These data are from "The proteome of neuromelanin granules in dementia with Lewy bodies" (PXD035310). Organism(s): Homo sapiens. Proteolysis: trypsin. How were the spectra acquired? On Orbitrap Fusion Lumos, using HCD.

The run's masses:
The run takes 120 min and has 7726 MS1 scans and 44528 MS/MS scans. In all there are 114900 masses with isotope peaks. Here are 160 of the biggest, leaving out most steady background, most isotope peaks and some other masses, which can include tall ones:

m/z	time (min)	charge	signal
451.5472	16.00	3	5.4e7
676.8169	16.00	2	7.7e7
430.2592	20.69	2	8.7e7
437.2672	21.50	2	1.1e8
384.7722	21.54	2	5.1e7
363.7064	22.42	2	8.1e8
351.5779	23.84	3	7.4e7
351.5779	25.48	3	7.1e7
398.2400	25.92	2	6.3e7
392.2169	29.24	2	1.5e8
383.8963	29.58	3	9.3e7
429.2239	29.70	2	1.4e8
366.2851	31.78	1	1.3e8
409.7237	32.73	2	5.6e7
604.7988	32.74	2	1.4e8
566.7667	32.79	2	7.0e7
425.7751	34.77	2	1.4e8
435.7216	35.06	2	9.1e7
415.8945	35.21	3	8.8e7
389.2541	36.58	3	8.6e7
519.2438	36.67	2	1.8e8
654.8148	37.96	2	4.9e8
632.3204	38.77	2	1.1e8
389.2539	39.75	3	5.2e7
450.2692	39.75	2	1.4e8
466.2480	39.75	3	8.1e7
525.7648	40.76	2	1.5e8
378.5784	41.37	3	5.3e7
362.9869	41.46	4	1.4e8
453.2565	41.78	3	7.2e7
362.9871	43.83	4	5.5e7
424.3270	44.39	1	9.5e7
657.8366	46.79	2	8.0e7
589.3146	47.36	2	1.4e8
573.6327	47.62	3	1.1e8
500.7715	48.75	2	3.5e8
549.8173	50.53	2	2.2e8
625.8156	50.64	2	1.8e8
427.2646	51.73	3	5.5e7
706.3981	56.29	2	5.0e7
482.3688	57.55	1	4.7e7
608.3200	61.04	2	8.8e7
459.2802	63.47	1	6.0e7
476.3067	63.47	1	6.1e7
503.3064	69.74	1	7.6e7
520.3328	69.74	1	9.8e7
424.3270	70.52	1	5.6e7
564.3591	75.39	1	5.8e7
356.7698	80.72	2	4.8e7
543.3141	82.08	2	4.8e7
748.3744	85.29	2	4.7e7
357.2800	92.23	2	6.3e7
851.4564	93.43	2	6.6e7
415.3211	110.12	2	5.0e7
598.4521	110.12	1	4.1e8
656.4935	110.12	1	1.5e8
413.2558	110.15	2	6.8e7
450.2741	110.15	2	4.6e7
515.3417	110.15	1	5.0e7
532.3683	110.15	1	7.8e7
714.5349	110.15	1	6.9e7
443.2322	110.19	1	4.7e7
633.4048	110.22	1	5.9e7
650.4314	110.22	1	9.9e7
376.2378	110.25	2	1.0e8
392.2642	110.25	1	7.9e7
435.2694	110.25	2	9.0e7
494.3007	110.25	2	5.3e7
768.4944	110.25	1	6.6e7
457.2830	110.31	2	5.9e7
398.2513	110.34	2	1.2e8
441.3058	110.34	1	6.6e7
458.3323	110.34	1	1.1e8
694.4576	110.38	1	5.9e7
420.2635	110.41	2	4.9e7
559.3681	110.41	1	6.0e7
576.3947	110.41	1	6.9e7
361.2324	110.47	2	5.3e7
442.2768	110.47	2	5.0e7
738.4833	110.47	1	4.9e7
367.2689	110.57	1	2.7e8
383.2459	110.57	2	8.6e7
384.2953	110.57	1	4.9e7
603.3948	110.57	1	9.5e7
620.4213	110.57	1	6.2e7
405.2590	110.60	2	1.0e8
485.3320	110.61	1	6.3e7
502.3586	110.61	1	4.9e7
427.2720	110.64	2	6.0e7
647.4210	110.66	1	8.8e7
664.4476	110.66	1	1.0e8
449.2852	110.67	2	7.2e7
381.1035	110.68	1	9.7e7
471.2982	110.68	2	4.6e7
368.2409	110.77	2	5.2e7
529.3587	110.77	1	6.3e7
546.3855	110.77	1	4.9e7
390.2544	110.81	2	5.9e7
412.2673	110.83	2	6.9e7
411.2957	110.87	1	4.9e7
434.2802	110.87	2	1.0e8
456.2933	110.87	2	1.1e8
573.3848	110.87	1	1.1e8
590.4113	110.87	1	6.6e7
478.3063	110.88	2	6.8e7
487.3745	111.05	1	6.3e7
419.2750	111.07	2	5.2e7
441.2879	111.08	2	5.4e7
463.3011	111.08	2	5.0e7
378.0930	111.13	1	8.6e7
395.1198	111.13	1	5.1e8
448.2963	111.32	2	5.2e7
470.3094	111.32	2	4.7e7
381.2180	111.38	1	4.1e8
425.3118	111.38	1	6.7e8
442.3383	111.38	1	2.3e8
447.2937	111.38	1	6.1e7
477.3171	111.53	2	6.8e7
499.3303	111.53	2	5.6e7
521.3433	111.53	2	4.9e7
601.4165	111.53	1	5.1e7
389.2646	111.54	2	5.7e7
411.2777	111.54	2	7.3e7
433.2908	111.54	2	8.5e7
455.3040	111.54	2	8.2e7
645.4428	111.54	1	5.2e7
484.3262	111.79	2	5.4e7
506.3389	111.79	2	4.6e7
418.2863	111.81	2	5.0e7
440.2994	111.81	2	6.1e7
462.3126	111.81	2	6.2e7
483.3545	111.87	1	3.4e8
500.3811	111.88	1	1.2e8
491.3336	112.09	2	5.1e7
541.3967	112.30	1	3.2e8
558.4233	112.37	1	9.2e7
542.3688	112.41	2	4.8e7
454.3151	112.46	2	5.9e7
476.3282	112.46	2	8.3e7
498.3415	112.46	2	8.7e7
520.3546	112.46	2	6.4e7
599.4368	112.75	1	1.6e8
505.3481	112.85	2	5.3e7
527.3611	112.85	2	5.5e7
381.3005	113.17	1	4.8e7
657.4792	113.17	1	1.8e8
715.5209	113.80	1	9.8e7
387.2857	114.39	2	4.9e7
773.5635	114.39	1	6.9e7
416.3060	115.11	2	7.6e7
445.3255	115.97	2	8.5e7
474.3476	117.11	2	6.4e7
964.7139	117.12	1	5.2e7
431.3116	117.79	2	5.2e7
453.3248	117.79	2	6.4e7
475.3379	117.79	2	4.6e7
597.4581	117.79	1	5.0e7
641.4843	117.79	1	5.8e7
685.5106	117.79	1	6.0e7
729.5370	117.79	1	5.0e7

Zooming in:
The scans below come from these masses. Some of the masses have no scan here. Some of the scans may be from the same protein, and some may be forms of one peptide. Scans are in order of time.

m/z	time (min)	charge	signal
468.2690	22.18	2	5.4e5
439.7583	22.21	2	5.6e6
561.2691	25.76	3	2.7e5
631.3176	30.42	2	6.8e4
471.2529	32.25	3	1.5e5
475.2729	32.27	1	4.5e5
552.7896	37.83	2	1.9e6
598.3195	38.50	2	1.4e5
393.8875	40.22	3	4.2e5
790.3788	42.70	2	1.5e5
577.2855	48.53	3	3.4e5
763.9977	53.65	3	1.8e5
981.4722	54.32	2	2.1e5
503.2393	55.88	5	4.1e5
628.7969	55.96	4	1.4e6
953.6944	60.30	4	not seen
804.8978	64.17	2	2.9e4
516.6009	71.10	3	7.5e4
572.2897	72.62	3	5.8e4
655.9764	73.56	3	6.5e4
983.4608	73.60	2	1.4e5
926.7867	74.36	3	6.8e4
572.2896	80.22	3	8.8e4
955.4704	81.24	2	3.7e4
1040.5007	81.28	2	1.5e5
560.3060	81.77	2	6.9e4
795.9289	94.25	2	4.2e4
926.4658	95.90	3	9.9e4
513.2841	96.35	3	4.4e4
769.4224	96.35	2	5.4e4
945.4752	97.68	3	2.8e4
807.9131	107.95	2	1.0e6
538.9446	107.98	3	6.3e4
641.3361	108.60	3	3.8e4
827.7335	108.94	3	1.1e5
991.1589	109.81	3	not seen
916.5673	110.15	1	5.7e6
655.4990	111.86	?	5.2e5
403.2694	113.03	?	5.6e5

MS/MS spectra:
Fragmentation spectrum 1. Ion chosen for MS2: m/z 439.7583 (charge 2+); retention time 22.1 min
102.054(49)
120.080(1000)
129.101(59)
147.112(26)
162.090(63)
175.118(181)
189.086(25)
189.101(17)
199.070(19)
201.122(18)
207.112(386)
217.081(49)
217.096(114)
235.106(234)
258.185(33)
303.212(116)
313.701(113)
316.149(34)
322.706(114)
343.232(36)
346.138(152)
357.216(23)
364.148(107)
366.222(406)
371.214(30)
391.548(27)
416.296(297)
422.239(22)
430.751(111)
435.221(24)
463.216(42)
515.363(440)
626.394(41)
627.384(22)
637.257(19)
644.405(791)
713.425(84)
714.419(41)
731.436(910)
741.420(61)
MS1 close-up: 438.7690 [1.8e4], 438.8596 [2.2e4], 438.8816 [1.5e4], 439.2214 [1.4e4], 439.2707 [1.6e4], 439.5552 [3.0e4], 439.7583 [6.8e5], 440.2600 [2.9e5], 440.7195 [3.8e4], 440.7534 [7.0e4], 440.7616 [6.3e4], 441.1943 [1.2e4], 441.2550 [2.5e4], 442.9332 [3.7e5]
First choice: FSEVLKR
Probability: 0.99
Source protein: Creatine kinase B-type (CKB, P12277)
Peak identities: y1 175.118, y2 303.212, y3 416.296, y4 515.363, y4(2+) 258.185, y5 644.405, y5(2+) 322.706, y6 731.436, y6(2+) 366.222, b2 235.106, b3 364.148, b4 463.216, y5-18 626.394, y5-17 627.384, y5-18(2+) 313.701, y6-18 713.425, y6-18(2+) 357.216, b2-18 217.096, b3-18 346.138, a2 207.112, a4 435.221, parent-18(2+) 430.751, int(SE-28) 189.086, int(SE-18) 199.070, int(SE) 217.081, int(SEV) 316.149, imm. E 102.054, imm. F 120.080

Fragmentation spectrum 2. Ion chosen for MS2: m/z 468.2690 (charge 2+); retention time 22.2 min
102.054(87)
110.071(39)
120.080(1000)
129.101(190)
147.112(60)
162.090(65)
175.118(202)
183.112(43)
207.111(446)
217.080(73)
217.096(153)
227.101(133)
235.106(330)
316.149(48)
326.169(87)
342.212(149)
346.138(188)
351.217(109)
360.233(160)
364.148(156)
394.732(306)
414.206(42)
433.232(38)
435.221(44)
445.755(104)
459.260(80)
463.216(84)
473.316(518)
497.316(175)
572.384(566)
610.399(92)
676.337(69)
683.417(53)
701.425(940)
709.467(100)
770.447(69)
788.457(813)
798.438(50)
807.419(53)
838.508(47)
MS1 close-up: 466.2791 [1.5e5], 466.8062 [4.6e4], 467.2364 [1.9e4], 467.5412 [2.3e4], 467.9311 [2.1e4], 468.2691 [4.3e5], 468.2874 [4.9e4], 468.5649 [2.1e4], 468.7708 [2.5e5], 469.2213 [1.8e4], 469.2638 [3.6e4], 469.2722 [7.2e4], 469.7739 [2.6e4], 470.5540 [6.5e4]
Relative to scan 1, the neutral mass is about 57.02 Da heavier. Shared peaks include that scan's b2, b3, b4 and y1. Moved by the same mass, divided by the ion's charge: scan 1's y2 to 360.233, y3 to 473.316, y4 to 572.384, y5 to 701.425, y5(2+) to 351.217.
First choice: FSEVLK(+57.02)R
Probability: 0.90
Source protein: Creatine kinase B-type (CKB, P12277)
Peak identities: y1 175.118, y2 360.233, y3 473.316, y4 572.384, y5 701.425, y5(2+) 351.217, y6 788.457, y6(2+) 394.732, b2 235.106, b3 364.148, b4 463.216, y5-18 683.417, y5-18(2+) 342.212, y6-18 770.447, b2-18 217.096, b3-18 346.138, a2 207.111, a4 435.221, parent-18(2+) 459.260, int(SE) 217.080, int(SEV) 316.149, imm. E 102.054, imm. F 120.080

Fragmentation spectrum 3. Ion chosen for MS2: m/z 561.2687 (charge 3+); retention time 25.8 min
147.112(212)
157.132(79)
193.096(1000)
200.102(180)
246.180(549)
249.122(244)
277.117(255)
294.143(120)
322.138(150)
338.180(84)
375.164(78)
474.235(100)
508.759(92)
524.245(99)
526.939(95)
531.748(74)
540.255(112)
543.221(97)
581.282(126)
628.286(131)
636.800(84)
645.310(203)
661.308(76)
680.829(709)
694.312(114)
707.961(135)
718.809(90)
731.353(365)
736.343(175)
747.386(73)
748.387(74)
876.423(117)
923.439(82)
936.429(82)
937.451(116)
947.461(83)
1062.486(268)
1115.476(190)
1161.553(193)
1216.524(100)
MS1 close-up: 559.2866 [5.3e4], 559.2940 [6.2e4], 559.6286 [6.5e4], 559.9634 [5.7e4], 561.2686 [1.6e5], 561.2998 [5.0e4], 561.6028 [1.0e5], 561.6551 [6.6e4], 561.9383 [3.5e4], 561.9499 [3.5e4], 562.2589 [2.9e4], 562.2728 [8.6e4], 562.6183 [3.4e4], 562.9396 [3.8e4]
First choice: (+57.02)-YTAQVDAEEKEDVK
Probability: 0.75
Source protein: ATP synthase peripheral stalk subunit d, mitochondrial (ATP5PD, O75947), if the peptide is right
Peak identities: y1 147.112, y2 246.180, y6 747.386, y7 876.423, y8 947.461, y8(2+) 474.235, y9 1062.486, y9(2+) 531.748, y10 1161.553, y10(2+) 581.282, y11(2+) 645.310, y12(2+) 680.829, y13(2+) 731.353, b2 322.138, b12(2+) 718.809, y11-17(2+) 636.800, b3-18 375.164, a1 193.096, a2 294.143, int(AQ) 200.102

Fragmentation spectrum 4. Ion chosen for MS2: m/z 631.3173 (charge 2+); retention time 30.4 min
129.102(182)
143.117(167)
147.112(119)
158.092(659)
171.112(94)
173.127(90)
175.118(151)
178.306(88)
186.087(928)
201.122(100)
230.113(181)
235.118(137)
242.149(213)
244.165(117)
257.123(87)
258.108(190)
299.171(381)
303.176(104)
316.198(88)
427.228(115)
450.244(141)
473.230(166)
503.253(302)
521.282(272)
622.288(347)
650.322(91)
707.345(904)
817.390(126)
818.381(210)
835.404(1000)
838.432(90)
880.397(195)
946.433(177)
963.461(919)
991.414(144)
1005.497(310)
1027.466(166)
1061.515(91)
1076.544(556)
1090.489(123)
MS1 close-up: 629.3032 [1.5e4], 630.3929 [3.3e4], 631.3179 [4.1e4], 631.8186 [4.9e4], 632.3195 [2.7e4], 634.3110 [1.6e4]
First choice: (+57.02)-GALQQGEAFQR
Probability: 0.70
Source protein: Pre-B-cell leukemia transcription factor-interacting protein 1 (PBXIP1, Q96AQ6), if the peptide is right
Peak identities: y1 175.118, y2 303.176, y3 450.244, y4 521.282, y5 650.322, y6 707.345, y7 835.404, y8 963.461, y9 1076.544, b2 186.087, b3 299.171, b4 427.228, y7-18 817.390, y7-17 818.381, y8-17 946.433, y8-18(2+) 473.230, a2 158.092, int(LQ) 242.149, int(QQ) 257.123, int(GEA) 258.108

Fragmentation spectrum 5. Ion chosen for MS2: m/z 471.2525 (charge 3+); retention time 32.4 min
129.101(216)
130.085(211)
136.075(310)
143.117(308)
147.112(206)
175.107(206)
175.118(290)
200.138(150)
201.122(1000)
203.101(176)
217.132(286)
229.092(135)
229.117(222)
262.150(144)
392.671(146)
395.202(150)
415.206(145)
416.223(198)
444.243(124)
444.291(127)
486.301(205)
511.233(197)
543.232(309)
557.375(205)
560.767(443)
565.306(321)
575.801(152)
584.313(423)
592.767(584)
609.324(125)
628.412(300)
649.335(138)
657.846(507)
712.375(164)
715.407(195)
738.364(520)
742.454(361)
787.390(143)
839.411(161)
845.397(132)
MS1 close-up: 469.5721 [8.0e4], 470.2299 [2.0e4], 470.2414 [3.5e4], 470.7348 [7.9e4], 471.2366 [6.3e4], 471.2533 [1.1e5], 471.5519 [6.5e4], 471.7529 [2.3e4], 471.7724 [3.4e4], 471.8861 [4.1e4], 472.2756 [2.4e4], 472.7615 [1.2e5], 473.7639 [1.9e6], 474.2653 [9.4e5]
First choice: PFSNSHNALK(+27.99)LR
Probability: 0.85
Source protein: Creatine kinase B-type (CKB, P12277)
Peak identities: y1 175.118, y3 444.291, y4 557.375, y5 628.412, y6 742.454, y10(2+) 584.313, y11(2+) 657.846, b7(2+) 392.671, y10-17(2+) 575.801, y11-17(2+) 649.335, a2 217.132

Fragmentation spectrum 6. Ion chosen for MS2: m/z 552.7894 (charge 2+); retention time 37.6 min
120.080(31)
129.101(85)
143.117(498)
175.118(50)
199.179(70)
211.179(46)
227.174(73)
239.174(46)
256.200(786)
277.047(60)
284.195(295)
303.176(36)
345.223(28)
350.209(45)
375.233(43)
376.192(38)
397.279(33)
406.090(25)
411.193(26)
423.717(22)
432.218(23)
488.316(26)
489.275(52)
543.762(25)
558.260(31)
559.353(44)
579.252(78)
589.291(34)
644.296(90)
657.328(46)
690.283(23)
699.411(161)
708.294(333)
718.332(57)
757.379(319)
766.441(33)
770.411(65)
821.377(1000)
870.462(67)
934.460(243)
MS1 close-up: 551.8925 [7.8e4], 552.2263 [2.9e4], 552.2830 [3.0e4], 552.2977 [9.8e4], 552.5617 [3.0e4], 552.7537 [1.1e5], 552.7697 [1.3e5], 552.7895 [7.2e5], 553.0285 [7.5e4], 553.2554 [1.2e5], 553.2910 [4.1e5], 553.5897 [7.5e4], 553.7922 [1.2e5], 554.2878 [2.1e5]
First choice: (+57.02)-LLIEM(+15.99)EQR
Probability: 0.85
Source protein: Creatine kinase B-type (CKB, P12277)
Peak identities: y1 175.118, y2 303.176, y3 432.218, y4 579.252, y5 708.294, y6 821.377, y6(2+) 411.193, y7 934.460, b2 284.195, b3 397.279, y5-64 644.296, y5-18 690.283, y6-64 757.379, y7-64 870.462, a1 143.117, a2 256.200, int(LI-28) 199.179, int(LI) 227.174

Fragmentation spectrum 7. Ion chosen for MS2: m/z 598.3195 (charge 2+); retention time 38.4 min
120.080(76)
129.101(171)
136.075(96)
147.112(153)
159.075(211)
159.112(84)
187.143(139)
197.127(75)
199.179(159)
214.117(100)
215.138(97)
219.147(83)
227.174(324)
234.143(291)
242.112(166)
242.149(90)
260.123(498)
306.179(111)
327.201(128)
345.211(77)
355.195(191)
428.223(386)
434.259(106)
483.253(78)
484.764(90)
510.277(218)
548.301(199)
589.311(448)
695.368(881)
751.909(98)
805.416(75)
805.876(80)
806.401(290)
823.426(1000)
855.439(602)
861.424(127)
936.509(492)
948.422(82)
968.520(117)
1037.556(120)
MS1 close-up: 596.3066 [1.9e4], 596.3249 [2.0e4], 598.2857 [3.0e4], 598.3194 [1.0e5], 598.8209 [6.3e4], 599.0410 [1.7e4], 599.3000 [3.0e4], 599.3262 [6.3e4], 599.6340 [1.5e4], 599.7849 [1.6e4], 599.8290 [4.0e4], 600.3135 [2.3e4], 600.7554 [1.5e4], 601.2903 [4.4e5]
First choice: TGTLQFNTVSK
Probability: 0.99
Source protein: Junctional adhesion molecule B (JAM2, P57087)
Peak identities: y1 147.112, y2 234.143, y4 434.259, y5 548.301, y6 695.368, y7 823.426, y8 936.509, y9 1037.556, b2 159.075, b3 260.123, y1-18 129.101, y7-18 805.416, y7-17 806.401, y9-18(2+) 510.277, b3-18 242.112, b4-18 355.195, b5-18 483.253, parent-18(2+) 589.311, int(TL-28) 187.143, int(TL-18) 197.127, int(TL) 215.138, int(LQ) 242.149, imm. F 120.080

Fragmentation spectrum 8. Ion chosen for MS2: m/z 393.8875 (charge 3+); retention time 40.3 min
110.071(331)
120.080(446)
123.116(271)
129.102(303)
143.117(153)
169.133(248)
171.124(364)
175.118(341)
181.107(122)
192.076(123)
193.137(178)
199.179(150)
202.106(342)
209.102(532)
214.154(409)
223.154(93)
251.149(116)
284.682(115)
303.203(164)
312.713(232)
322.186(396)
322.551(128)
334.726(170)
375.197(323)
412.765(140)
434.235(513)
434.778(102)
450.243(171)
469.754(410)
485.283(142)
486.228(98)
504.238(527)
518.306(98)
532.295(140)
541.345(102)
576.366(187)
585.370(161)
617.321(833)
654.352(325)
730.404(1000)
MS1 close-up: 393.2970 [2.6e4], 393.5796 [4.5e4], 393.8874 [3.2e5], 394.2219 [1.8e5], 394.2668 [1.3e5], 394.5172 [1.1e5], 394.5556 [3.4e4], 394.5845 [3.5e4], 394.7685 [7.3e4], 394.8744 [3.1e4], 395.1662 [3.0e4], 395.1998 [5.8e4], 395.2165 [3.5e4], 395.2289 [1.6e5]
First choice: (+57.02)-ALAHLLEAER
Probability: 0.70
Source protein: ProSAAS (PCSK1N, Q9UHG2), if the peptide is right
Peak identities: y1 175.118, y3 375.197, y4 504.238, y5 617.321, y6 730.404, y7(2+) 434.235, y8(2+) 469.754, b4 450.243, y4-18 486.228, a2 214.154, int(AH-28) 181.107, int(AH) 209.102, int(HL-28) 223.154, int(HL) 251.149, int(LAH) 322.186, imm. H 110.071

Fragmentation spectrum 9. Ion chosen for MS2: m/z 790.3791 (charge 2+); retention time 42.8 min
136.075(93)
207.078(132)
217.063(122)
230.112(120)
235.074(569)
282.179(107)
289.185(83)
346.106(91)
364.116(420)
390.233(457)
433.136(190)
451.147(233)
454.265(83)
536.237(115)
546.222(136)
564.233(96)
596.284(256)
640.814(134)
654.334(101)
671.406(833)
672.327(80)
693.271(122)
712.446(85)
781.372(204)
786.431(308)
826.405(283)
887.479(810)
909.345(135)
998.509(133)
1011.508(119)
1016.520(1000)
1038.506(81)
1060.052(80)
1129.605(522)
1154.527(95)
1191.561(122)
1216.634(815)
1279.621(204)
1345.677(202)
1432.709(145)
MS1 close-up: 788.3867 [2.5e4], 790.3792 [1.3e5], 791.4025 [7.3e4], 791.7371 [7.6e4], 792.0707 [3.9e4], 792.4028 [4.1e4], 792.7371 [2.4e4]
First choice: M(+15.99)SESLETDPAITAAK
Probability: 0.99
Source protein: Ras-related protein Rab-3C (RAB3C, Q96E17)
Peak identities: y3 289.185, y4 390.233, y7 671.406, y8 786.431, y9 887.479, y10 1016.520, y11 1129.605, y12 1216.634, y13 1345.677, y14 1432.709, b2 235.074, b3 364.116, b4 451.147, b5 564.233, b6 693.271, b8 909.345, y10-18 998.509, b2-18 217.063, b3-18 346.106, b4-18 433.136, b5-18 546.222, a2 207.078, a5 536.237, parent-18(2+) 781.372, int(PAI) 282.179, int(PAITA) 454.265

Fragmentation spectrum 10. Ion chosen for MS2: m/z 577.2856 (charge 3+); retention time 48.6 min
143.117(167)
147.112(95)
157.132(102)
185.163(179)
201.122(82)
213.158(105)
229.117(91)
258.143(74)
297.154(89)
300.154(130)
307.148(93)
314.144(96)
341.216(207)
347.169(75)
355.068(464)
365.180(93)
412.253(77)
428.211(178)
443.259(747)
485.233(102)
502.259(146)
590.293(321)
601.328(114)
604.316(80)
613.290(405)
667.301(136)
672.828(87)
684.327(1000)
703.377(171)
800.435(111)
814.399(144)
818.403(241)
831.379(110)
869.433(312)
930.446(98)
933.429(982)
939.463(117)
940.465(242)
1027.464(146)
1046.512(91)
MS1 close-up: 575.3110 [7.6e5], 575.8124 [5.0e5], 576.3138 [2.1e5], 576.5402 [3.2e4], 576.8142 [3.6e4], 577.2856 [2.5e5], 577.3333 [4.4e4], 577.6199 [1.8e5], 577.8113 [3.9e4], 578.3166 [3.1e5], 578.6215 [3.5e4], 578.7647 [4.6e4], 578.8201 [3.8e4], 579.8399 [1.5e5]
First choice: (+57.02)-LEQGQAIDDLM(+15.99)PAQK
Probability: 0.75
Source protein: Creatine kinase B-type (CKB, P12277), if the peptide is right
Peak identities: y1 147.112, y4 443.259, y5 590.293, y6 703.377, y7 818.403, y8 933.429, y9 1046.512, b2 300.154, b3 428.211, b4 485.233, b5 613.290, b6 684.327, b9 1027.464, y2-17 258.143, y8-64 869.433, b6-17 667.301, a1 143.117, int(ID-28) 201.122, int(ID) 229.117, int(PAQ) 297.154, int(QGQ) 314.144

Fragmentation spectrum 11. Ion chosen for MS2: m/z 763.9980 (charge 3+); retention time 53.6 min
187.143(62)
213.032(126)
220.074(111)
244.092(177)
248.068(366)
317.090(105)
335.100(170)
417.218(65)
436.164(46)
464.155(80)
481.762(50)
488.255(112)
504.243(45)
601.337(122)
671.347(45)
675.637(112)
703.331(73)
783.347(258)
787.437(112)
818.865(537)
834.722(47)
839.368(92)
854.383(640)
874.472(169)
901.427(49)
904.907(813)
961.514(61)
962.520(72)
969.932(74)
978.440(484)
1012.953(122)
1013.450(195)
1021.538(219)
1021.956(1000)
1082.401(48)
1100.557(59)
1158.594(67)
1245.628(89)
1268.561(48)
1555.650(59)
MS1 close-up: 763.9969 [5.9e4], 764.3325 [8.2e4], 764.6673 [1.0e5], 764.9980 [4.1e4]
First choice: SC(+57.02)SFTAAC(+57.02)C(+57.02)SHFSSVLAQNR
Probability: 0.99
Source protein: Ribonuclease inhibitor (RNH1, P13489)
Peak identities: y3 417.218, y4 488.255, y5 601.337, y7 787.437, y8 874.472, y9 1021.538, y10 1158.594, y11 1245.628, y12(2+) 703.331, y13(2+) 783.347, y14(2+) 818.865, y15(2+) 854.383, y16(2+) 904.907, y17(2+) 978.440, y18(2+) 1021.956, b2 248.068, b3 335.100, y17-17(2+) 969.932, y18-18(2+) 1012.953, y18-17(2+) 1013.450, b3-18 317.090, b4-18 464.155, a2 220.074

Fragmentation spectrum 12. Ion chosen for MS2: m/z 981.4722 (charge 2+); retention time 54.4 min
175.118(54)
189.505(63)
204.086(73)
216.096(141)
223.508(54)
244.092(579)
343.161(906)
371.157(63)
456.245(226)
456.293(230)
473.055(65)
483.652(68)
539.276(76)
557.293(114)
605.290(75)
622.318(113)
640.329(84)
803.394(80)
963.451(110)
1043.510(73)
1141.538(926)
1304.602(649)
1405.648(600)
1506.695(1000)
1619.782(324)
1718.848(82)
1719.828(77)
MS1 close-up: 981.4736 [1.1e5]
First choice: (+57.02)-GEVITTYC(+57.02)PANNEPIAR
Probability: 0.70
Source protein: Alpha-aminoadipic semialdehyde dehydrogenase (ALDH7A1, P49419), if the peptide is right
Peak identities: y1 175.118, y4 456.293, y10 1141.538, y11 1304.602, y12 1405.648, y13 1506.695, y14 1619.782, y15 1718.848, b2 244.092, b3 343.161, b4 456.245, b5 557.293, b5-18 539.276, b6-18 640.329, b7-18 803.394, a2 216.096

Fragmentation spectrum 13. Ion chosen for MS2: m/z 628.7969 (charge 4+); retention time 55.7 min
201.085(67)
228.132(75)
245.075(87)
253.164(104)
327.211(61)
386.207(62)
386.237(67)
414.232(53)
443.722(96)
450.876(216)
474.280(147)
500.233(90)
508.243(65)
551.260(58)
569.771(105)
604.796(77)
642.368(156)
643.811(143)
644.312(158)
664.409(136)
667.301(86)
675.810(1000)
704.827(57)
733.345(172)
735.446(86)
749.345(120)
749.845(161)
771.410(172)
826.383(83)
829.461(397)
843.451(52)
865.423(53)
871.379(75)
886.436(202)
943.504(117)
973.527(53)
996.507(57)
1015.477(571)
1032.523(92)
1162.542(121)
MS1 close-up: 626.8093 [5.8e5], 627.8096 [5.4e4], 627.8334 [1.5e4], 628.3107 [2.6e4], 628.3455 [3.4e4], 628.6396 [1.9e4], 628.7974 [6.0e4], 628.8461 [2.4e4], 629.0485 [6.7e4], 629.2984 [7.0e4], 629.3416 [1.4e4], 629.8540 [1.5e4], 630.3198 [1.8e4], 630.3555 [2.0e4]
First choice: (+57.02)-LRFPAEDEFPDLSAHNNHM(+15.99)AK
Probability: 0.30
Source protein: Creatine kinase B-type (CKB, P12277), if the peptide is right
Peak identities: y10(2+) 569.771, y12(2+) 675.810, y12(3+) 450.876, y13(2+) 749.345, y15(2+) 871.379, b2 327.211, b3 474.280, b5 642.368, b6 771.410, b6(2+) 386.207, b7 886.436, b7(2+) 443.722, b8 1015.477, b8(2+) 508.243, b9 1162.542, y12-64(2+) 643.811, y12-17(2+) 667.301, int(AE) 201.085, int(ED) 245.075, y12-64(2+) 13C 644.312, y13(2+) 13C 749.845

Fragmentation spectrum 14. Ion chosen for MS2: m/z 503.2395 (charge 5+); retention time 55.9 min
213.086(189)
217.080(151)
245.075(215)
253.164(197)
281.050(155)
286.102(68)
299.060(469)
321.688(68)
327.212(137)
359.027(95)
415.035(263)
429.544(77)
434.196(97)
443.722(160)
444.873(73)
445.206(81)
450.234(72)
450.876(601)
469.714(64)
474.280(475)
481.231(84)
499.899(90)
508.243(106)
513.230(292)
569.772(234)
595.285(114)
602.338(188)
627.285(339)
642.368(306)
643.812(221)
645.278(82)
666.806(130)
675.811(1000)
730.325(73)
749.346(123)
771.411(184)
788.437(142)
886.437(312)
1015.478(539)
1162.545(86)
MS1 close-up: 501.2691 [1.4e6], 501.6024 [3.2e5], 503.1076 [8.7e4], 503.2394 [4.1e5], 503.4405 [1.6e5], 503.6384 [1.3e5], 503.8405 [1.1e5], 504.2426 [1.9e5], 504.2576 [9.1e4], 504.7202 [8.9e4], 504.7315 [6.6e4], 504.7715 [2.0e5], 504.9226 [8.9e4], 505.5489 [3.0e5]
First choice: (+57.02)-LRFPAEDEFPDLSAHNNHM(+15.99)AK
Probability: 0.70
Source protein: Creatine kinase B-type (CKB, P12277), if the peptide is right
Peak identities: y6 730.325, y7(2+) 434.196, y8(2+) 469.714, y9(2+) 513.230, y10(2+) 569.772, y11(2+) 627.285, y12(2+) 675.811, y12(3+) 450.876, y13(2+) 749.346, y13(3+) 499.899, b2 327.212, b3 474.280, b5 642.368, b5(2+) 321.688, b6 771.411, b7 886.437, b7(2+) 443.722, b8 1015.478, b8(2+) 508.243, b9 1162.545, y9-64(2+) 481.231, y11-64(2+) 595.285, y12-64(2+) 643.812, y12-18(2+) 666.806, int(PD) 213.086, int(ED-28) 217.080, int(ED) 245.075, int(FPAE) 445.206

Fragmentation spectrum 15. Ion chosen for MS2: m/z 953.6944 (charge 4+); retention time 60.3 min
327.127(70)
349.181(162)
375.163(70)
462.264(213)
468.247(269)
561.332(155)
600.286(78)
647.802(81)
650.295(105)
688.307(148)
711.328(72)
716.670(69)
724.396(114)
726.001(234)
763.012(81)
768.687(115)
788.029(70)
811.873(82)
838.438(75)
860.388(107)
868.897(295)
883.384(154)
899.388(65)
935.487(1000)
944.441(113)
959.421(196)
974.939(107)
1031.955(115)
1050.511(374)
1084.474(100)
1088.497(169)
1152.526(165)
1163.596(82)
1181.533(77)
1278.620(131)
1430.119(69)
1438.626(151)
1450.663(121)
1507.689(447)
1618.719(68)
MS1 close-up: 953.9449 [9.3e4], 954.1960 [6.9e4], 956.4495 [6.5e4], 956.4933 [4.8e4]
First choice: HGGYK(+58.01)PSDEHKTDLNPDNLQGGDDLDPNYVLSSR
Probability: 0.15
Alternatives: HGGYKPSDEHK(+58.01)TDLNPDNLQGGDDLDPNYVLSSR (0.15)
Source protein: Creatine kinase B-type (CKB, P12277), if the peptide is right
Peak identities for the leading candidate: y3 349.181, y4 462.264, y5 561.332, y6 724.396, y7 838.438, y8 935.487, y8(2+) 468.247, y9 1050.511, y10 1163.596, y11 1278.620, y13 1450.663, y14 1507.689, b21(2+) 1181.533, b21(3+) 788.029, b29(3+) 1084.474, y15-17 1618.719, b15-18(2+) 860.388, b26-18(2+) 1430.119, int(NPD) 327.127, int(PNY) 375.163

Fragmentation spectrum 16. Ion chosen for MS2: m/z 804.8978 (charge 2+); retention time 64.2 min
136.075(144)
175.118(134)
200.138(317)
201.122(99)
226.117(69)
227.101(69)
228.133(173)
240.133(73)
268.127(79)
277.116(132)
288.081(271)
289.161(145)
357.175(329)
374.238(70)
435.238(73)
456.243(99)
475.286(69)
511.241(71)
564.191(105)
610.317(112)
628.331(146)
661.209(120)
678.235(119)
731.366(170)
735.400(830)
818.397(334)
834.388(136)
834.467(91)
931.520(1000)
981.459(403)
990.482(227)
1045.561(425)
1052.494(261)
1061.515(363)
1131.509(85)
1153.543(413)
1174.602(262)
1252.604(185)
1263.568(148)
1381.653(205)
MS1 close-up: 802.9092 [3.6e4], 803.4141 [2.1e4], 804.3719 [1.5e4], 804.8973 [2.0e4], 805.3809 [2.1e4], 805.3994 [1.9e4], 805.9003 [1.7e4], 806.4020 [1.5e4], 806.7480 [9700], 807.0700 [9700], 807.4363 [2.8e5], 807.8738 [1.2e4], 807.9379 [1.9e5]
First choice: (+57.02)-GLEVTAYSPLGSSDR
Probability: 0.70
Source protein: Aldo-keto reductase family 1 member A1 (AKR1A1, P14550), if the peptide is right
Peak identities: y1 175.118, y7 731.366, y8 818.397, y9 981.459, y10 1052.494, y11 1153.543, y12 1252.604, y13 1381.653, b2 228.133, b3 357.175, b4 456.243, b6 628.331, b6-18 610.317, a2 200.138, int(VT) 201.122, imm. Y 136.075

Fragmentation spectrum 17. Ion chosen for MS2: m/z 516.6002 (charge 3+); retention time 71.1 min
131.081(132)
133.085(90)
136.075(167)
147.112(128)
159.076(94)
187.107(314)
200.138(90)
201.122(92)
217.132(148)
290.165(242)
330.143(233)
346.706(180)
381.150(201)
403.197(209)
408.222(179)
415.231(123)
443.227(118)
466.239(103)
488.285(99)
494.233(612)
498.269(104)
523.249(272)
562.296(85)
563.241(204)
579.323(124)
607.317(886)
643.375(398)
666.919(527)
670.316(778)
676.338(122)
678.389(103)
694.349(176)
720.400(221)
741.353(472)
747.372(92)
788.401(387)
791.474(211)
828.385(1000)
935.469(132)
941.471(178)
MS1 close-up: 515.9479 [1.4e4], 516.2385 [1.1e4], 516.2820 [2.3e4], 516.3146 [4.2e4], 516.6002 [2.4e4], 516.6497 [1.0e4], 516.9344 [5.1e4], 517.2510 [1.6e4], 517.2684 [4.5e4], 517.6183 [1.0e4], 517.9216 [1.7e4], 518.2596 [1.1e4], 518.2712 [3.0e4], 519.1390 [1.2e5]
First choice: GGHEIILSAFDNFK
Probability: 0.99
Source protein: Formin-like protein 2 (FMNL2, Q96PY5)
Peak identities: y1 147.112, y3 408.222, y4 523.249, y5 670.316, y6 741.353, y7 828.385, y8 941.471, b4 381.150, b5 494.233, b6 607.317, b7 720.400, a5 466.239, a6 579.323, int(SA-28) 131.081, int(SA) 159.076, int(LS) 201.122

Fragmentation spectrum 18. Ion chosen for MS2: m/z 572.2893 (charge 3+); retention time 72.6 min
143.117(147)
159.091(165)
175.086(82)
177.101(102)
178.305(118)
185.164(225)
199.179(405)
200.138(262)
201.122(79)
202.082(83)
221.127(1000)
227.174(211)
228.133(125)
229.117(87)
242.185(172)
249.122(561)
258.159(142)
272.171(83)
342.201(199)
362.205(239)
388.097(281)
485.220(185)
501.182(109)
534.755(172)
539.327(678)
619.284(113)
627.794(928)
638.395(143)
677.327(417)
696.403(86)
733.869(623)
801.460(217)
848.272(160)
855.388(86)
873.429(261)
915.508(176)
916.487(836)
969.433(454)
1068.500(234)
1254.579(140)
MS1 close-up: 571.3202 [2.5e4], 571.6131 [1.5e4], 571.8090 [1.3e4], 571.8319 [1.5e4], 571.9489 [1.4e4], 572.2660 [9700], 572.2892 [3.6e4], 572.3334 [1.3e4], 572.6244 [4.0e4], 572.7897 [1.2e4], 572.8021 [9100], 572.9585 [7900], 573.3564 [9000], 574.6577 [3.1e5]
First choice: TFLVWVNEEDH(+57.02)LR
Probability: 0.40
Alternatives: TFLVWVNEED(+57.02)HLR (0.10); TFLVWVNEE(+57.02)DHLR (0.10); TFLVWVNE(+57.02)EDHLR (0.10)
Source protein: Creatine kinase B-type (CKB, P12277), if the peptide is right
Peak identities for the leading candidate: y6 855.388, y7 969.433, y7(2+) 485.220, y8 1068.500, y8(2+) 534.755, y9 1254.579, y9(2+) 627.794, y10(2+) 677.327, y11(2+) 733.869, b2 249.122, b3 362.205, y9-17(2+) 619.284, a2 221.127, imm. W 159.091

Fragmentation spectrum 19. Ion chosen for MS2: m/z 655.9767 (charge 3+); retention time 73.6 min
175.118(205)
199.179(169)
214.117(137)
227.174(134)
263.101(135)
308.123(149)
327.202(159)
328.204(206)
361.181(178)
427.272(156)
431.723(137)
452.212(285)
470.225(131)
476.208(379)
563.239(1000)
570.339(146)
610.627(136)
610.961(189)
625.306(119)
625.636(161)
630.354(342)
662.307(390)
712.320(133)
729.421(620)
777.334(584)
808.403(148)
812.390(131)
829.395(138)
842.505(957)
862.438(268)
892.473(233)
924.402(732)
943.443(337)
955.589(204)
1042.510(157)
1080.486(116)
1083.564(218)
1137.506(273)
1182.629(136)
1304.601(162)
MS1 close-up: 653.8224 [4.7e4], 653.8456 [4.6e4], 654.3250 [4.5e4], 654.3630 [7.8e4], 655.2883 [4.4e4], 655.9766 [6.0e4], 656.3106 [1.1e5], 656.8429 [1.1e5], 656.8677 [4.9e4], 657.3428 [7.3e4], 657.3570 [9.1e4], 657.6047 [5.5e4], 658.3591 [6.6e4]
First choice: GTGGVDTAAVGGVFDVSN(+0.98)ADR
Probability: 0.98
Source protein: Creatine kinase B-type (CKB, P12277)
Peak identities: y1 175.118, y3 361.181, y4 476.208, y5 563.239, y6 662.307, y7 777.334, y8 924.402, y10 1080.486, y11 1137.506, b10 829.395, b12 943.443, b13 1042.510, b15 1304.601, b9-18 712.320, int(GGV) 214.117, int(FD) 263.101

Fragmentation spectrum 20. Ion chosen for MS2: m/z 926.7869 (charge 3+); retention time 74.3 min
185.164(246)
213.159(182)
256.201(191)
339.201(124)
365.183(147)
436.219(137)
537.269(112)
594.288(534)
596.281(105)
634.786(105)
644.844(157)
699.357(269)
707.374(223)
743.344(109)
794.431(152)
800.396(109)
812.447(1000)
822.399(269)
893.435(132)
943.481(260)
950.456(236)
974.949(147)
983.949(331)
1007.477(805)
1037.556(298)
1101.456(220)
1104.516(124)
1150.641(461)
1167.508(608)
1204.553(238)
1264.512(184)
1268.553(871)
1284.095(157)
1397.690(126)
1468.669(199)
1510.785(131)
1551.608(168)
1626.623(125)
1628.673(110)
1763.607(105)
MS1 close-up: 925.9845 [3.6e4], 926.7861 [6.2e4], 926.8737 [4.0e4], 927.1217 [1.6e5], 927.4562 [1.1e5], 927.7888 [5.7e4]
First choice: VLEDNKLPGAIC(+57.02)SLTC(+57.02)GGADIGTAM(+15.99)AK
Probability: 0.99
Source protein: Alpha-aminoadipic semialdehyde dehydrogenase (ALDH7A1, P49419)
Peak identities: y3 365.183, y4 436.219, y5 537.269, y6 594.288, y7 707.374, y8 822.399, y9 893.435, y10 950.456, y11 1007.477, y12 1167.508, y13 1268.553, y13(2+) 634.786, y15 1468.669, y20(2+) 983.949, b2 213.159, b6 699.357, b7 812.447, b10 1037.556, b11 1150.641, b13 1397.690, b14 1510.785, y11-64 943.481, y13-64 1204.553, y20-18(2+) 974.949, b7-18 794.431, a2 185.164, int(LPGA) 339.201

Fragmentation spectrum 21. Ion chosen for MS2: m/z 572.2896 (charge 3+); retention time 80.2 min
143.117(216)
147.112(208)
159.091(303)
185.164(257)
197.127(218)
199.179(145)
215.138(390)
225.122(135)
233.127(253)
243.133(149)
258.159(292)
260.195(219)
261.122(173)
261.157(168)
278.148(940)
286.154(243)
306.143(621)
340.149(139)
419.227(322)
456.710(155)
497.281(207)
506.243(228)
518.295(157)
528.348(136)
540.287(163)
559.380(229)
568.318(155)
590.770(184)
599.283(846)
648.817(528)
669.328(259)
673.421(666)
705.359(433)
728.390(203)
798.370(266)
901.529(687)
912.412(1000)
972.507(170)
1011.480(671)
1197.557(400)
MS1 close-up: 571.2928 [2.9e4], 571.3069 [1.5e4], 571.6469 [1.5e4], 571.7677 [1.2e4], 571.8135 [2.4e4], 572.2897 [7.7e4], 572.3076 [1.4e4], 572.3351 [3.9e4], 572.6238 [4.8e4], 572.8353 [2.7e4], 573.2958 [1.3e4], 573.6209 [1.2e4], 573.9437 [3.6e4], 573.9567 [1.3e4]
First choice: (+57.02)-TFLVWVNEEDHLR
Probability: 0.40
Source protein: Creatine kinase B-type (CKB, P12277), if the peptide is right
Peak identities: y4 540.287, y5 669.328, y6 798.370, y7 912.412, y7(2+) 456.710, y8 1011.480, y8(2+) 506.243, y9 1197.557, y9(2+) 599.283, y10(2+) 648.817, y11(2+) 705.359, b2 306.143, b3 419.227, b4 518.295, y9-17(2+) 590.770, a2 278.148, int(VW-28) 258.159, int(FL) 261.157, int(VW) 286.154, imm. W 159.091

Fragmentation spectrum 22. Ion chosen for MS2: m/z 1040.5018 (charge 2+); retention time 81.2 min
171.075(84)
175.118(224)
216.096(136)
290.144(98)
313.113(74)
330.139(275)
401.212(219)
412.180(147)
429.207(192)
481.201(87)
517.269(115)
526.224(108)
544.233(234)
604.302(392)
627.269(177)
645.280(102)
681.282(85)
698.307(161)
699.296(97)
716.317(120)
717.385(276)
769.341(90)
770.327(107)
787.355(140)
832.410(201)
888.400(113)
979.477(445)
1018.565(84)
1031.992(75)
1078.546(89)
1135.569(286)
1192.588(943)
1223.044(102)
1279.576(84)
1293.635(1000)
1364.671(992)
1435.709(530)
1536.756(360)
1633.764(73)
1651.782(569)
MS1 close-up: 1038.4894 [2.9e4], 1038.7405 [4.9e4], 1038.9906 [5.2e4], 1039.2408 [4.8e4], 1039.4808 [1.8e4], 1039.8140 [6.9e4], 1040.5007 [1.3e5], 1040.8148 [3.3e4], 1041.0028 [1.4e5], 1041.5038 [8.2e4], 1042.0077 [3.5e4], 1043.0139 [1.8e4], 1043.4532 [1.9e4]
First choice: (+57.02)-GTGGVDTAATGGVFDISNLDR
Probability: 0.30
Source protein: Creatine kinase U-type, mitochondrial (CKMT1A, P12532), if the peptide is right
Peak identities: y1 175.118, y2 290.144, y4 517.269, y5 604.302, y6 717.385, y7 832.410, y8 979.477, y9 1078.546, y10 1135.569, y11 1192.588, y12 1293.635, y13 1364.671, y14 1435.709, y15 1536.756, y16 1651.782, b2 216.096, b4 330.139, b5 429.207, b6 544.233, b7 645.280, b8 716.317, b9 787.355, b10 888.400, y16-18 1633.764, b6-18 526.224, b7-18 627.269, b8-18 698.307, b9-18 769.341, a5 401.212

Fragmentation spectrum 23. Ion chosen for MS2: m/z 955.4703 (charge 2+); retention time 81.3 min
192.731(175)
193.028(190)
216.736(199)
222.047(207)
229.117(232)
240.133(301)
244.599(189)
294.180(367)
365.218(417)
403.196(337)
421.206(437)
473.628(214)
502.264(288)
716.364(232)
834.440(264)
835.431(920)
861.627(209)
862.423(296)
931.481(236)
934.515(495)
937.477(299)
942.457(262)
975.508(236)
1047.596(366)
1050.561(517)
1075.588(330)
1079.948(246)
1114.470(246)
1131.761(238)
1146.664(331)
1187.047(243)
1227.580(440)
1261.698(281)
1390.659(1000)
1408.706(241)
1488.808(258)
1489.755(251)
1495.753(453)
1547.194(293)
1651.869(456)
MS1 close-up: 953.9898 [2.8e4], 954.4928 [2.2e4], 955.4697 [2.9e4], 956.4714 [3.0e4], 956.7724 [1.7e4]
First choice: SVSFVYYQQTLQGDFK
Probability: 0.90
Source protein: Junctional adhesion molecule B (JAM2, P57087)
Peak identities: y2 294.180, y10 1227.580, y11 1390.659, y12 1489.755, y14(2+) 862.423, b4 421.206, b4-18 403.196, b5-18 502.264

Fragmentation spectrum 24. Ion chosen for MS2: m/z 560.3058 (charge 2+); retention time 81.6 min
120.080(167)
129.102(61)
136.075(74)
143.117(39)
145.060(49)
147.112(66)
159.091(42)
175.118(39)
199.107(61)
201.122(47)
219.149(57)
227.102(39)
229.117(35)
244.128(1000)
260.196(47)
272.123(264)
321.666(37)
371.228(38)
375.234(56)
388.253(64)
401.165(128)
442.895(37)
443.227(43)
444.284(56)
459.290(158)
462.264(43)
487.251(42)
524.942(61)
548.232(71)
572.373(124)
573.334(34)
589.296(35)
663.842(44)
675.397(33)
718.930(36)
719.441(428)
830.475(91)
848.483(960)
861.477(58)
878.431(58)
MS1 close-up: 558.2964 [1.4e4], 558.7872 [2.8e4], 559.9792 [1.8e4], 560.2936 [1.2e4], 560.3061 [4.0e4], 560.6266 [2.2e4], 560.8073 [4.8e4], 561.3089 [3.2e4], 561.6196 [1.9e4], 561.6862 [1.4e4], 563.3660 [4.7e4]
First choice: (+57.02)-DVEFLAQLK
Probability: 0.65
Alternatives: D(+57.02)VEFLAQLK (0.05)
Source protein: Phosphatidylinositol 5-phosphate 4-kinase type-2 alpha (PIP4K2A, P48426) (or a close relative), if the peptide is right
Peak identities for the leading candidate: y1 147.112, y2 260.196, y3 388.253, y4 459.290, y5 572.373, y6 719.441, y7 848.483, b2 272.123, b3 401.165, b4 548.232, y1-18 129.102, y3-17 371.228, y7-18 830.475, a1 145.060, a2 244.128, int(VE-28) 201.122, int(VE) 229.117, imm. F 120.080

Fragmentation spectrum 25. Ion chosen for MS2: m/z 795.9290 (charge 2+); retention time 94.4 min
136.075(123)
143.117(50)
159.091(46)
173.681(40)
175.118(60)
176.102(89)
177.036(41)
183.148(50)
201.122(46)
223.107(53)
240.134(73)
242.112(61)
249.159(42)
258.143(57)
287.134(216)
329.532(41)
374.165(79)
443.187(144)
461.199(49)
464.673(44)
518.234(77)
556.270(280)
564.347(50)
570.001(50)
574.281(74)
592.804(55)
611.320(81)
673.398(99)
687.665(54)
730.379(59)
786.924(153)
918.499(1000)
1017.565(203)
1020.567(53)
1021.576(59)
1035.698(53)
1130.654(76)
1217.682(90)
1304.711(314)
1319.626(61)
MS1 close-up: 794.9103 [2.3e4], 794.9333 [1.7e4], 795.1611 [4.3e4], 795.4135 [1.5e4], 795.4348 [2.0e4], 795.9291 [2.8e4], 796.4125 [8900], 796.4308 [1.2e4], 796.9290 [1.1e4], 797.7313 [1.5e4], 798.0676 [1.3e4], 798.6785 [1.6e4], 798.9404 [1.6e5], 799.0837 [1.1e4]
First choice: (+57.02)-TQSSLVPALTDFVR
Probability: 0.35
Source protein: Protein CutA (CUTA, O60888), if the peptide is right
Peak identities: y1 175.118, y8 918.499, y9 1017.565, y10 1130.654, y11 1217.682, y12 1304.711, b2 287.134, b3 374.165, b4 461.199, b5 574.281, b4-18 443.187, b5-18 556.270, parent-18(2+) 786.924, int(SL) 201.122

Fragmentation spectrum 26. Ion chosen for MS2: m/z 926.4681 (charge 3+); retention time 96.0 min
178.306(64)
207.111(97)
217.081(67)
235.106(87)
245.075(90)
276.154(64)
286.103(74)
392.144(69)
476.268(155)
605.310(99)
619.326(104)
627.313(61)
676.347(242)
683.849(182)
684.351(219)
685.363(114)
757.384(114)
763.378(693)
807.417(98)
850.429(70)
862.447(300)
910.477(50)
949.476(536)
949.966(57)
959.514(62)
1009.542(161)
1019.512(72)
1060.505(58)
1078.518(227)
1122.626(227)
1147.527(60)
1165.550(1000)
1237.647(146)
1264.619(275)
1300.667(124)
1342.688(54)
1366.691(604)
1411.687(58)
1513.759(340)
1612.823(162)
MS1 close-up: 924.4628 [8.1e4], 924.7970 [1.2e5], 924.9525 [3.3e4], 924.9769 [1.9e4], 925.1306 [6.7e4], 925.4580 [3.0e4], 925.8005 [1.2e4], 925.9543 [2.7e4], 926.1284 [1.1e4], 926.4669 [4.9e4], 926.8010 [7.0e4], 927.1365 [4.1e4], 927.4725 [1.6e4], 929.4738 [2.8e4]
First choice: AYLSLHPQVLDEFVSESVSAETVEK
Probability: 0.99
Source protein: cAMP and cAMP-inhibited cGMP 3',5'-cyclic phosphodiesterase 10A (PDE10A, Q9Y233)
Peak identities: y2 276.154, y4 476.268, y5 605.310, y6 676.347, y7 763.378, y8 862.447, y9 949.476, y10 1078.518, y11 1165.550, y12 1264.619, y13 1411.687, b2 235.106, b6 685.363, b8 910.477, b9 1009.542, b10 1122.626, b11 1237.647, b11(2+) 619.326, b12 1366.691, b12(2+) 683.849, b13 1513.759, b13(2+) 757.384, b14 1612.823, b15(2+) 850.429, y10-18 1060.505, a2 207.111, int(SE) 217.081, int(DE) 245.075, int(DEF) 392.144, b12(2+) 13C 684.351

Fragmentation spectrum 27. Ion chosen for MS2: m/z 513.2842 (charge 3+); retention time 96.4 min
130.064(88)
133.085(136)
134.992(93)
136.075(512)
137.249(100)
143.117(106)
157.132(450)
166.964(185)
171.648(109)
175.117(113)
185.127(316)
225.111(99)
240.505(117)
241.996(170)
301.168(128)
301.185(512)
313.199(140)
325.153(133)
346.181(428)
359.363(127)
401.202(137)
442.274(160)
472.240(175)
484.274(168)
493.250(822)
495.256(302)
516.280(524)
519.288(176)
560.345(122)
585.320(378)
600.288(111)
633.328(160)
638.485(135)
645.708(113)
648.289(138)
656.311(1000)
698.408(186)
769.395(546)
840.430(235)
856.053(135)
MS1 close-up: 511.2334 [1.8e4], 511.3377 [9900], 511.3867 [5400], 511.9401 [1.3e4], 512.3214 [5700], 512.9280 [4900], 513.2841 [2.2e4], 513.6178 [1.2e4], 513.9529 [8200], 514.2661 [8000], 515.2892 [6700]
First choice: AIIATDLALYFGNR
Probability: 0.99
Source protein: cAMP and cAMP-inhibited cGMP 3',5'-cyclic phosphodiesterase 10A (PDE10A, Q9Y233)
Peak identities: y1 175.117, y3 346.181, y4 493.250, y5 656.311, y6 769.395, y7 840.430, b2 185.127, b6 585.320, b7 698.408, a2 157.132, int(IATD) 401.202, int(ALYF) 495.256, imm. Y 136.075

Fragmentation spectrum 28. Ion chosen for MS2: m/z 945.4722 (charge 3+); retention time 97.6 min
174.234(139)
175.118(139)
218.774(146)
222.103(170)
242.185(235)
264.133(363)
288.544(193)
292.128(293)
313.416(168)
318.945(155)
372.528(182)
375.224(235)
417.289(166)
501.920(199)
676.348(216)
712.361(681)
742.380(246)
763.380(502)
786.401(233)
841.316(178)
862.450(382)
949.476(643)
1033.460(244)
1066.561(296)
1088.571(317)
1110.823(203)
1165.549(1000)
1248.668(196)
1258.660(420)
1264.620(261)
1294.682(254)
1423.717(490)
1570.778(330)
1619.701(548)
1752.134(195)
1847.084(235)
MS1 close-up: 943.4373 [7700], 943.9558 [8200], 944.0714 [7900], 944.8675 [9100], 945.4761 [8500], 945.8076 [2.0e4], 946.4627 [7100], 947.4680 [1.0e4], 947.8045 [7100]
First choice: (+57.02)-AYLSLHPQVLDEFVSESVSAETVEK
Probability: 0.25
Alternatives: AYLSLH(+57.02)PQVLDEFVSESVSAETVEK (0.05)
Source protein: cAMP and cAMP-inhibited cGMP 3',5'-cyclic phosphodiesterase 10A (PDE10A, Q9Y233), if the peptide is right
Peak identities for the leading candidate: y3 375.224, y6 676.348, y7 763.380, y8 862.450, y9 949.476, y11 1165.549, y12 1264.620, b2 292.128, b6 742.380, b9 1066.561, b11 1294.682, b12 1423.717, b12(2+) 712.361, b13 1570.778, a2 264.133

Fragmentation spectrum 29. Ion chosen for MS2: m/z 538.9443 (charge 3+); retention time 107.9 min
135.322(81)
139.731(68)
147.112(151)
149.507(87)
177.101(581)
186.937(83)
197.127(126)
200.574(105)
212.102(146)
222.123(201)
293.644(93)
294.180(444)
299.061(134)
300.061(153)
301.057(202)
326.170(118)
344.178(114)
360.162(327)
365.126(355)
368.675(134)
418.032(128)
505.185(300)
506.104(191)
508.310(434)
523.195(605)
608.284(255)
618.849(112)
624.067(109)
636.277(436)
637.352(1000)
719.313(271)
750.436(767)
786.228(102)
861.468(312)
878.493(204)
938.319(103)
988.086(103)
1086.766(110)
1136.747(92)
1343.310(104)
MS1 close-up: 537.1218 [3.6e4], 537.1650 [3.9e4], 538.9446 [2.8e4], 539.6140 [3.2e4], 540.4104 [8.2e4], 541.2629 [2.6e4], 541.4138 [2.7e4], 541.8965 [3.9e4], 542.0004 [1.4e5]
First choice: (+57.02)-FC(+57.02)TGLTQIETLFK
Probability: 0.90
Source protein: Creatine kinase B-type (CKB, P12277)
Peak identities: y1 147.112, y2 294.180, y4 508.310, y5 637.352, y6 750.436, y7 878.493, b2 365.126, b4 523.195, b5 636.277, y7-17 861.468, b4-18 505.185, b6-18 719.313, a1 177.101, a5 608.284, int(IET-18) 326.170, int(IET) 344.178

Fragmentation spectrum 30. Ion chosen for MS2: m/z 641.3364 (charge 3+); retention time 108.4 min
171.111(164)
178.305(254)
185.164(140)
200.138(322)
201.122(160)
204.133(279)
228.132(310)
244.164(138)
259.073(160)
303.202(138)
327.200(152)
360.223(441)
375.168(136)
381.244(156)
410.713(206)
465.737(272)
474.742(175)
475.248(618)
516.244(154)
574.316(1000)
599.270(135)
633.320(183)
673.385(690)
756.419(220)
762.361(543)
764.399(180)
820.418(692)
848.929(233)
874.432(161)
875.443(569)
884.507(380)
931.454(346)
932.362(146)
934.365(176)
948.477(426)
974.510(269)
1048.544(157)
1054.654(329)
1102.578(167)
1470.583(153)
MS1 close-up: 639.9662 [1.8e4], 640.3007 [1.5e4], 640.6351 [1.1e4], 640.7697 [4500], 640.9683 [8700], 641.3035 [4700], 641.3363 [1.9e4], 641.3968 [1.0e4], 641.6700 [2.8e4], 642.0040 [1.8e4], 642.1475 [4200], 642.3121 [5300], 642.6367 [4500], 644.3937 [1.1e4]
First choice: none found

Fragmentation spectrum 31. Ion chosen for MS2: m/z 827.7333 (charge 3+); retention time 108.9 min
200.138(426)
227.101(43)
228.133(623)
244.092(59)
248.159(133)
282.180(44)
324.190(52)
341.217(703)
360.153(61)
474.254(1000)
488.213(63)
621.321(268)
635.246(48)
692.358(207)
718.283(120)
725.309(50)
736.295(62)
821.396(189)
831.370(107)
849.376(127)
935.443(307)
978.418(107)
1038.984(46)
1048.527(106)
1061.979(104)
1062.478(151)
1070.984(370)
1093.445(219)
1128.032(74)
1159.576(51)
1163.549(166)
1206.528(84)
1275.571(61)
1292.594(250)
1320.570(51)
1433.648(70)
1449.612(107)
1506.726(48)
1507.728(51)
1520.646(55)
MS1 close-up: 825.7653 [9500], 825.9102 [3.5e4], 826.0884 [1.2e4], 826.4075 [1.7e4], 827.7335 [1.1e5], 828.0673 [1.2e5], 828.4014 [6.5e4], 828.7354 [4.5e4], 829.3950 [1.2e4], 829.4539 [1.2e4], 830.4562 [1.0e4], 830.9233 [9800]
First choice: NLIPFDQM(+15.99)TIEDLNEAFPETK
Probability: 0.99
Source protein: ATP synthase peripheral stalk subunit d, mitochondrial (ATP5PD, O75947)
Peak identities: y2 248.159, y4 474.254, y5 621.321, y6 692.358, y7 821.396, y8 935.443, y9 1048.527, y10 1163.549, y11 1292.594, y13 1506.726, y18(2+) 1070.984, b2 228.133, b3 341.217, b12 1433.648, y11-17 1275.571, y18-64(2+) 1038.984, y18-18(2+) 1061.979, y18-17(2+) 1062.478, b3-17 324.190, a2 200.138, int(PE) 227.101, int(DQ) 244.092, int(PFD) 360.153, int(PFDQ) 488.213, int(PFDQM(+15.99)) 635.246, int(PFDQM(+15.99)T) 736.295, y13 13C 1507.728

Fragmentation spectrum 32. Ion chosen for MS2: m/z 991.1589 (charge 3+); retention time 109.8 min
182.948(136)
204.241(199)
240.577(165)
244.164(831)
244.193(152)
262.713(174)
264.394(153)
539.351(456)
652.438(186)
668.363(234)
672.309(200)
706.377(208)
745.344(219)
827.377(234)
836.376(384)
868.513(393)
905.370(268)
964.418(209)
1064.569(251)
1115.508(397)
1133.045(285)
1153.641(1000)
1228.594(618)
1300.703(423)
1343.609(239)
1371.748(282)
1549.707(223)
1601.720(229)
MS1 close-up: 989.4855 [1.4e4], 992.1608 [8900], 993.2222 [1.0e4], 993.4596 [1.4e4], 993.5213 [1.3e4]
First choice: N(+0.98)GAAGPHSPDPLLDEQAFGDLTDLPVVPK
Probability: 0.70
Source protein: Cdc42 effector protein 4 (CDC42EP4, Q9H3Q1), if the peptide is right
Peak identities: y2 244.164, y5 539.351, y6 652.438, y8 868.513, y11 1153.641, y12 1300.703, y13 1371.748, b10 905.370, b12 1115.508, b13 1228.594, b14 1343.609, b14(2+) 672.309, b17(2+) 836.376, b17-18(2+) 827.377

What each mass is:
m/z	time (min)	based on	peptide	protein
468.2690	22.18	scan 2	FSEVLK(+57.02)R	CKB
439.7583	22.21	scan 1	FSEVLKR	CKB
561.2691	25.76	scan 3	(+57.02)-YTAQVDAEEKEDVK (uncertain)	ATP5PD, if the peptide is right
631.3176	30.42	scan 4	(+57.02)-GALQQGEAFQR (uncertain)	PBXIP1, if the peptide is right
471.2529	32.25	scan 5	PFSNSHNALK(+27.99)LR	CKB
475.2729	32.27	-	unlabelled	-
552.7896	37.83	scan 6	(+57.02)-LLIEM(+15.99)EQR	CKB
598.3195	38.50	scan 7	TGTLQFNTVSK	JAM2
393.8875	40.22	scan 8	(+57.02)-ALAHLLEAER (uncertain)	PCSK1N, if the peptide is right
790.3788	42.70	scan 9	M(+15.99)SESLETDPAITAAK	RAB3C
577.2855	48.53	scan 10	(+57.02)-LEQGQAIDDLM(+15.99)PAQK (uncertain)	CKB, if the peptide is right
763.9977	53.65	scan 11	SC(+57.02)SFTAAC(+57.02)C(+57.02)SHFSSVLAQNR	RNH1
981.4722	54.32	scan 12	(+57.02)-GEVITTYC(+57.02)PANNEPIAR (uncertain)	ALDH7A1, if the peptide is right
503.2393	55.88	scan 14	(+57.02)-LRFPAEDEFPDLSAHNNHM(+15.99)AK (uncertain)	CKB, if the peptide is right
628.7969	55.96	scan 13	(+57.02)-LRFPAEDEFPDLSAHNNHM(+15.99)AK (only a guess)	CKB, if the peptide is right
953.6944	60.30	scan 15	HGGYK(+58.01)PSDEHKTDLNPDNLQGGDDLDPNYVLSSR (only a guess)	CKB, if the peptide is right
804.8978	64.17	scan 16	(+57.02)-GLEVTAYSPLGSSDR (uncertain)	AKR1A1, if the peptide is right
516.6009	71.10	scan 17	GGHEIILSAFDNFK	FMNL2
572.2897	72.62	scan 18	TFLVWVNEEDH(+57.02)LR (only a guess)	CKB, if the peptide is right
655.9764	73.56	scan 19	GTGGVDTAAVGGVFDVSN(+0.98)ADR	CKB
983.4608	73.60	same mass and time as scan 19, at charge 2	GTGGVDTAAVGGVFDVSN(+0.98)ADR	CKB
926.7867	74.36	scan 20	VLEDNKLPGAIC(+57.02)SLTC(+57.02)GGADIGTAM(+15.99)AK	ALDH7A1
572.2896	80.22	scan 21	(+57.02)-TFLVWVNEEDHLR (only a guess)	CKB, if the peptide is right
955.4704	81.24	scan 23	SVSFVYYQQTLQGDFK	JAM2
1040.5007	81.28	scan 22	(+57.02)-GTGGVDTAATGGVFDISNLDR (only a guess)	CKMT1A, if the peptide is right
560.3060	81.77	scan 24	(+57.02)-DVEFLAQLK (uncertain)	PIP4K2A (or a close relative), if the peptide is right
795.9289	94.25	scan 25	(+57.02)-TQSSLVPALTDFVR (only a guess)	CUTA, if the peptide is right
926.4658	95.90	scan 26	AYLSLHPQVLDEFVSESVSAETVEK	PDE10A
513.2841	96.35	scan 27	AIIATDLALYFGNR	PDE10A
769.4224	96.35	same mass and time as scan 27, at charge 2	AIIATDLALYFGNR	PDE10A
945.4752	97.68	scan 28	(+57.02)-AYLSLHPQVLDEFVSESVSAETVEK (only a guess)	PDE10A, if the peptide is right
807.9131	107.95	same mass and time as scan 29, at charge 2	(+57.02)-FC(+57.02)TGLTQIETLFK	CKB
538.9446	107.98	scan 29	(+57.02)-FC(+57.02)TGLTQIETLFK	CKB
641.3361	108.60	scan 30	unlabelled	-
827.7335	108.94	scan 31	NLIPFDQM(+15.99)TIEDLNEAFPETK	ATP5PD
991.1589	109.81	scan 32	N(+0.98)GAAGPHSPDPLLDEQAFGDLTDLPVVPK (uncertain)	CDC42EP4, if the peptide is right
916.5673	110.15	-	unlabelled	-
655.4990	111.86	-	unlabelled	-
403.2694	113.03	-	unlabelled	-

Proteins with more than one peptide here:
- Scans 1, 2, 5, 6, 19 and 29: 5 peptides of Creatine kinase B-type (CKB, P12277). These scans cover residues 2-13, 253-265, 308-314, 321-341 and 359-366 of its 381 residues. Scans 10, 13, 14, 15, 18 and 21 may belong here too.
- Scans 7 and 23: 2 peptides of Junctional adhesion molecule B (JAM2, P57087). These scans cover residues 69-84 and 196-206 of its 298 residues.
- Scans 26 and 27: 2 peptides of cAMP and cAMP-inhibited cGMP 3',5'-cyclic phosphodiesterase 10A (PDE10A, Q9Y233). These scans cover residues 297-321 and 895-908 of its 1055 residues. Scan 28 may belong here too.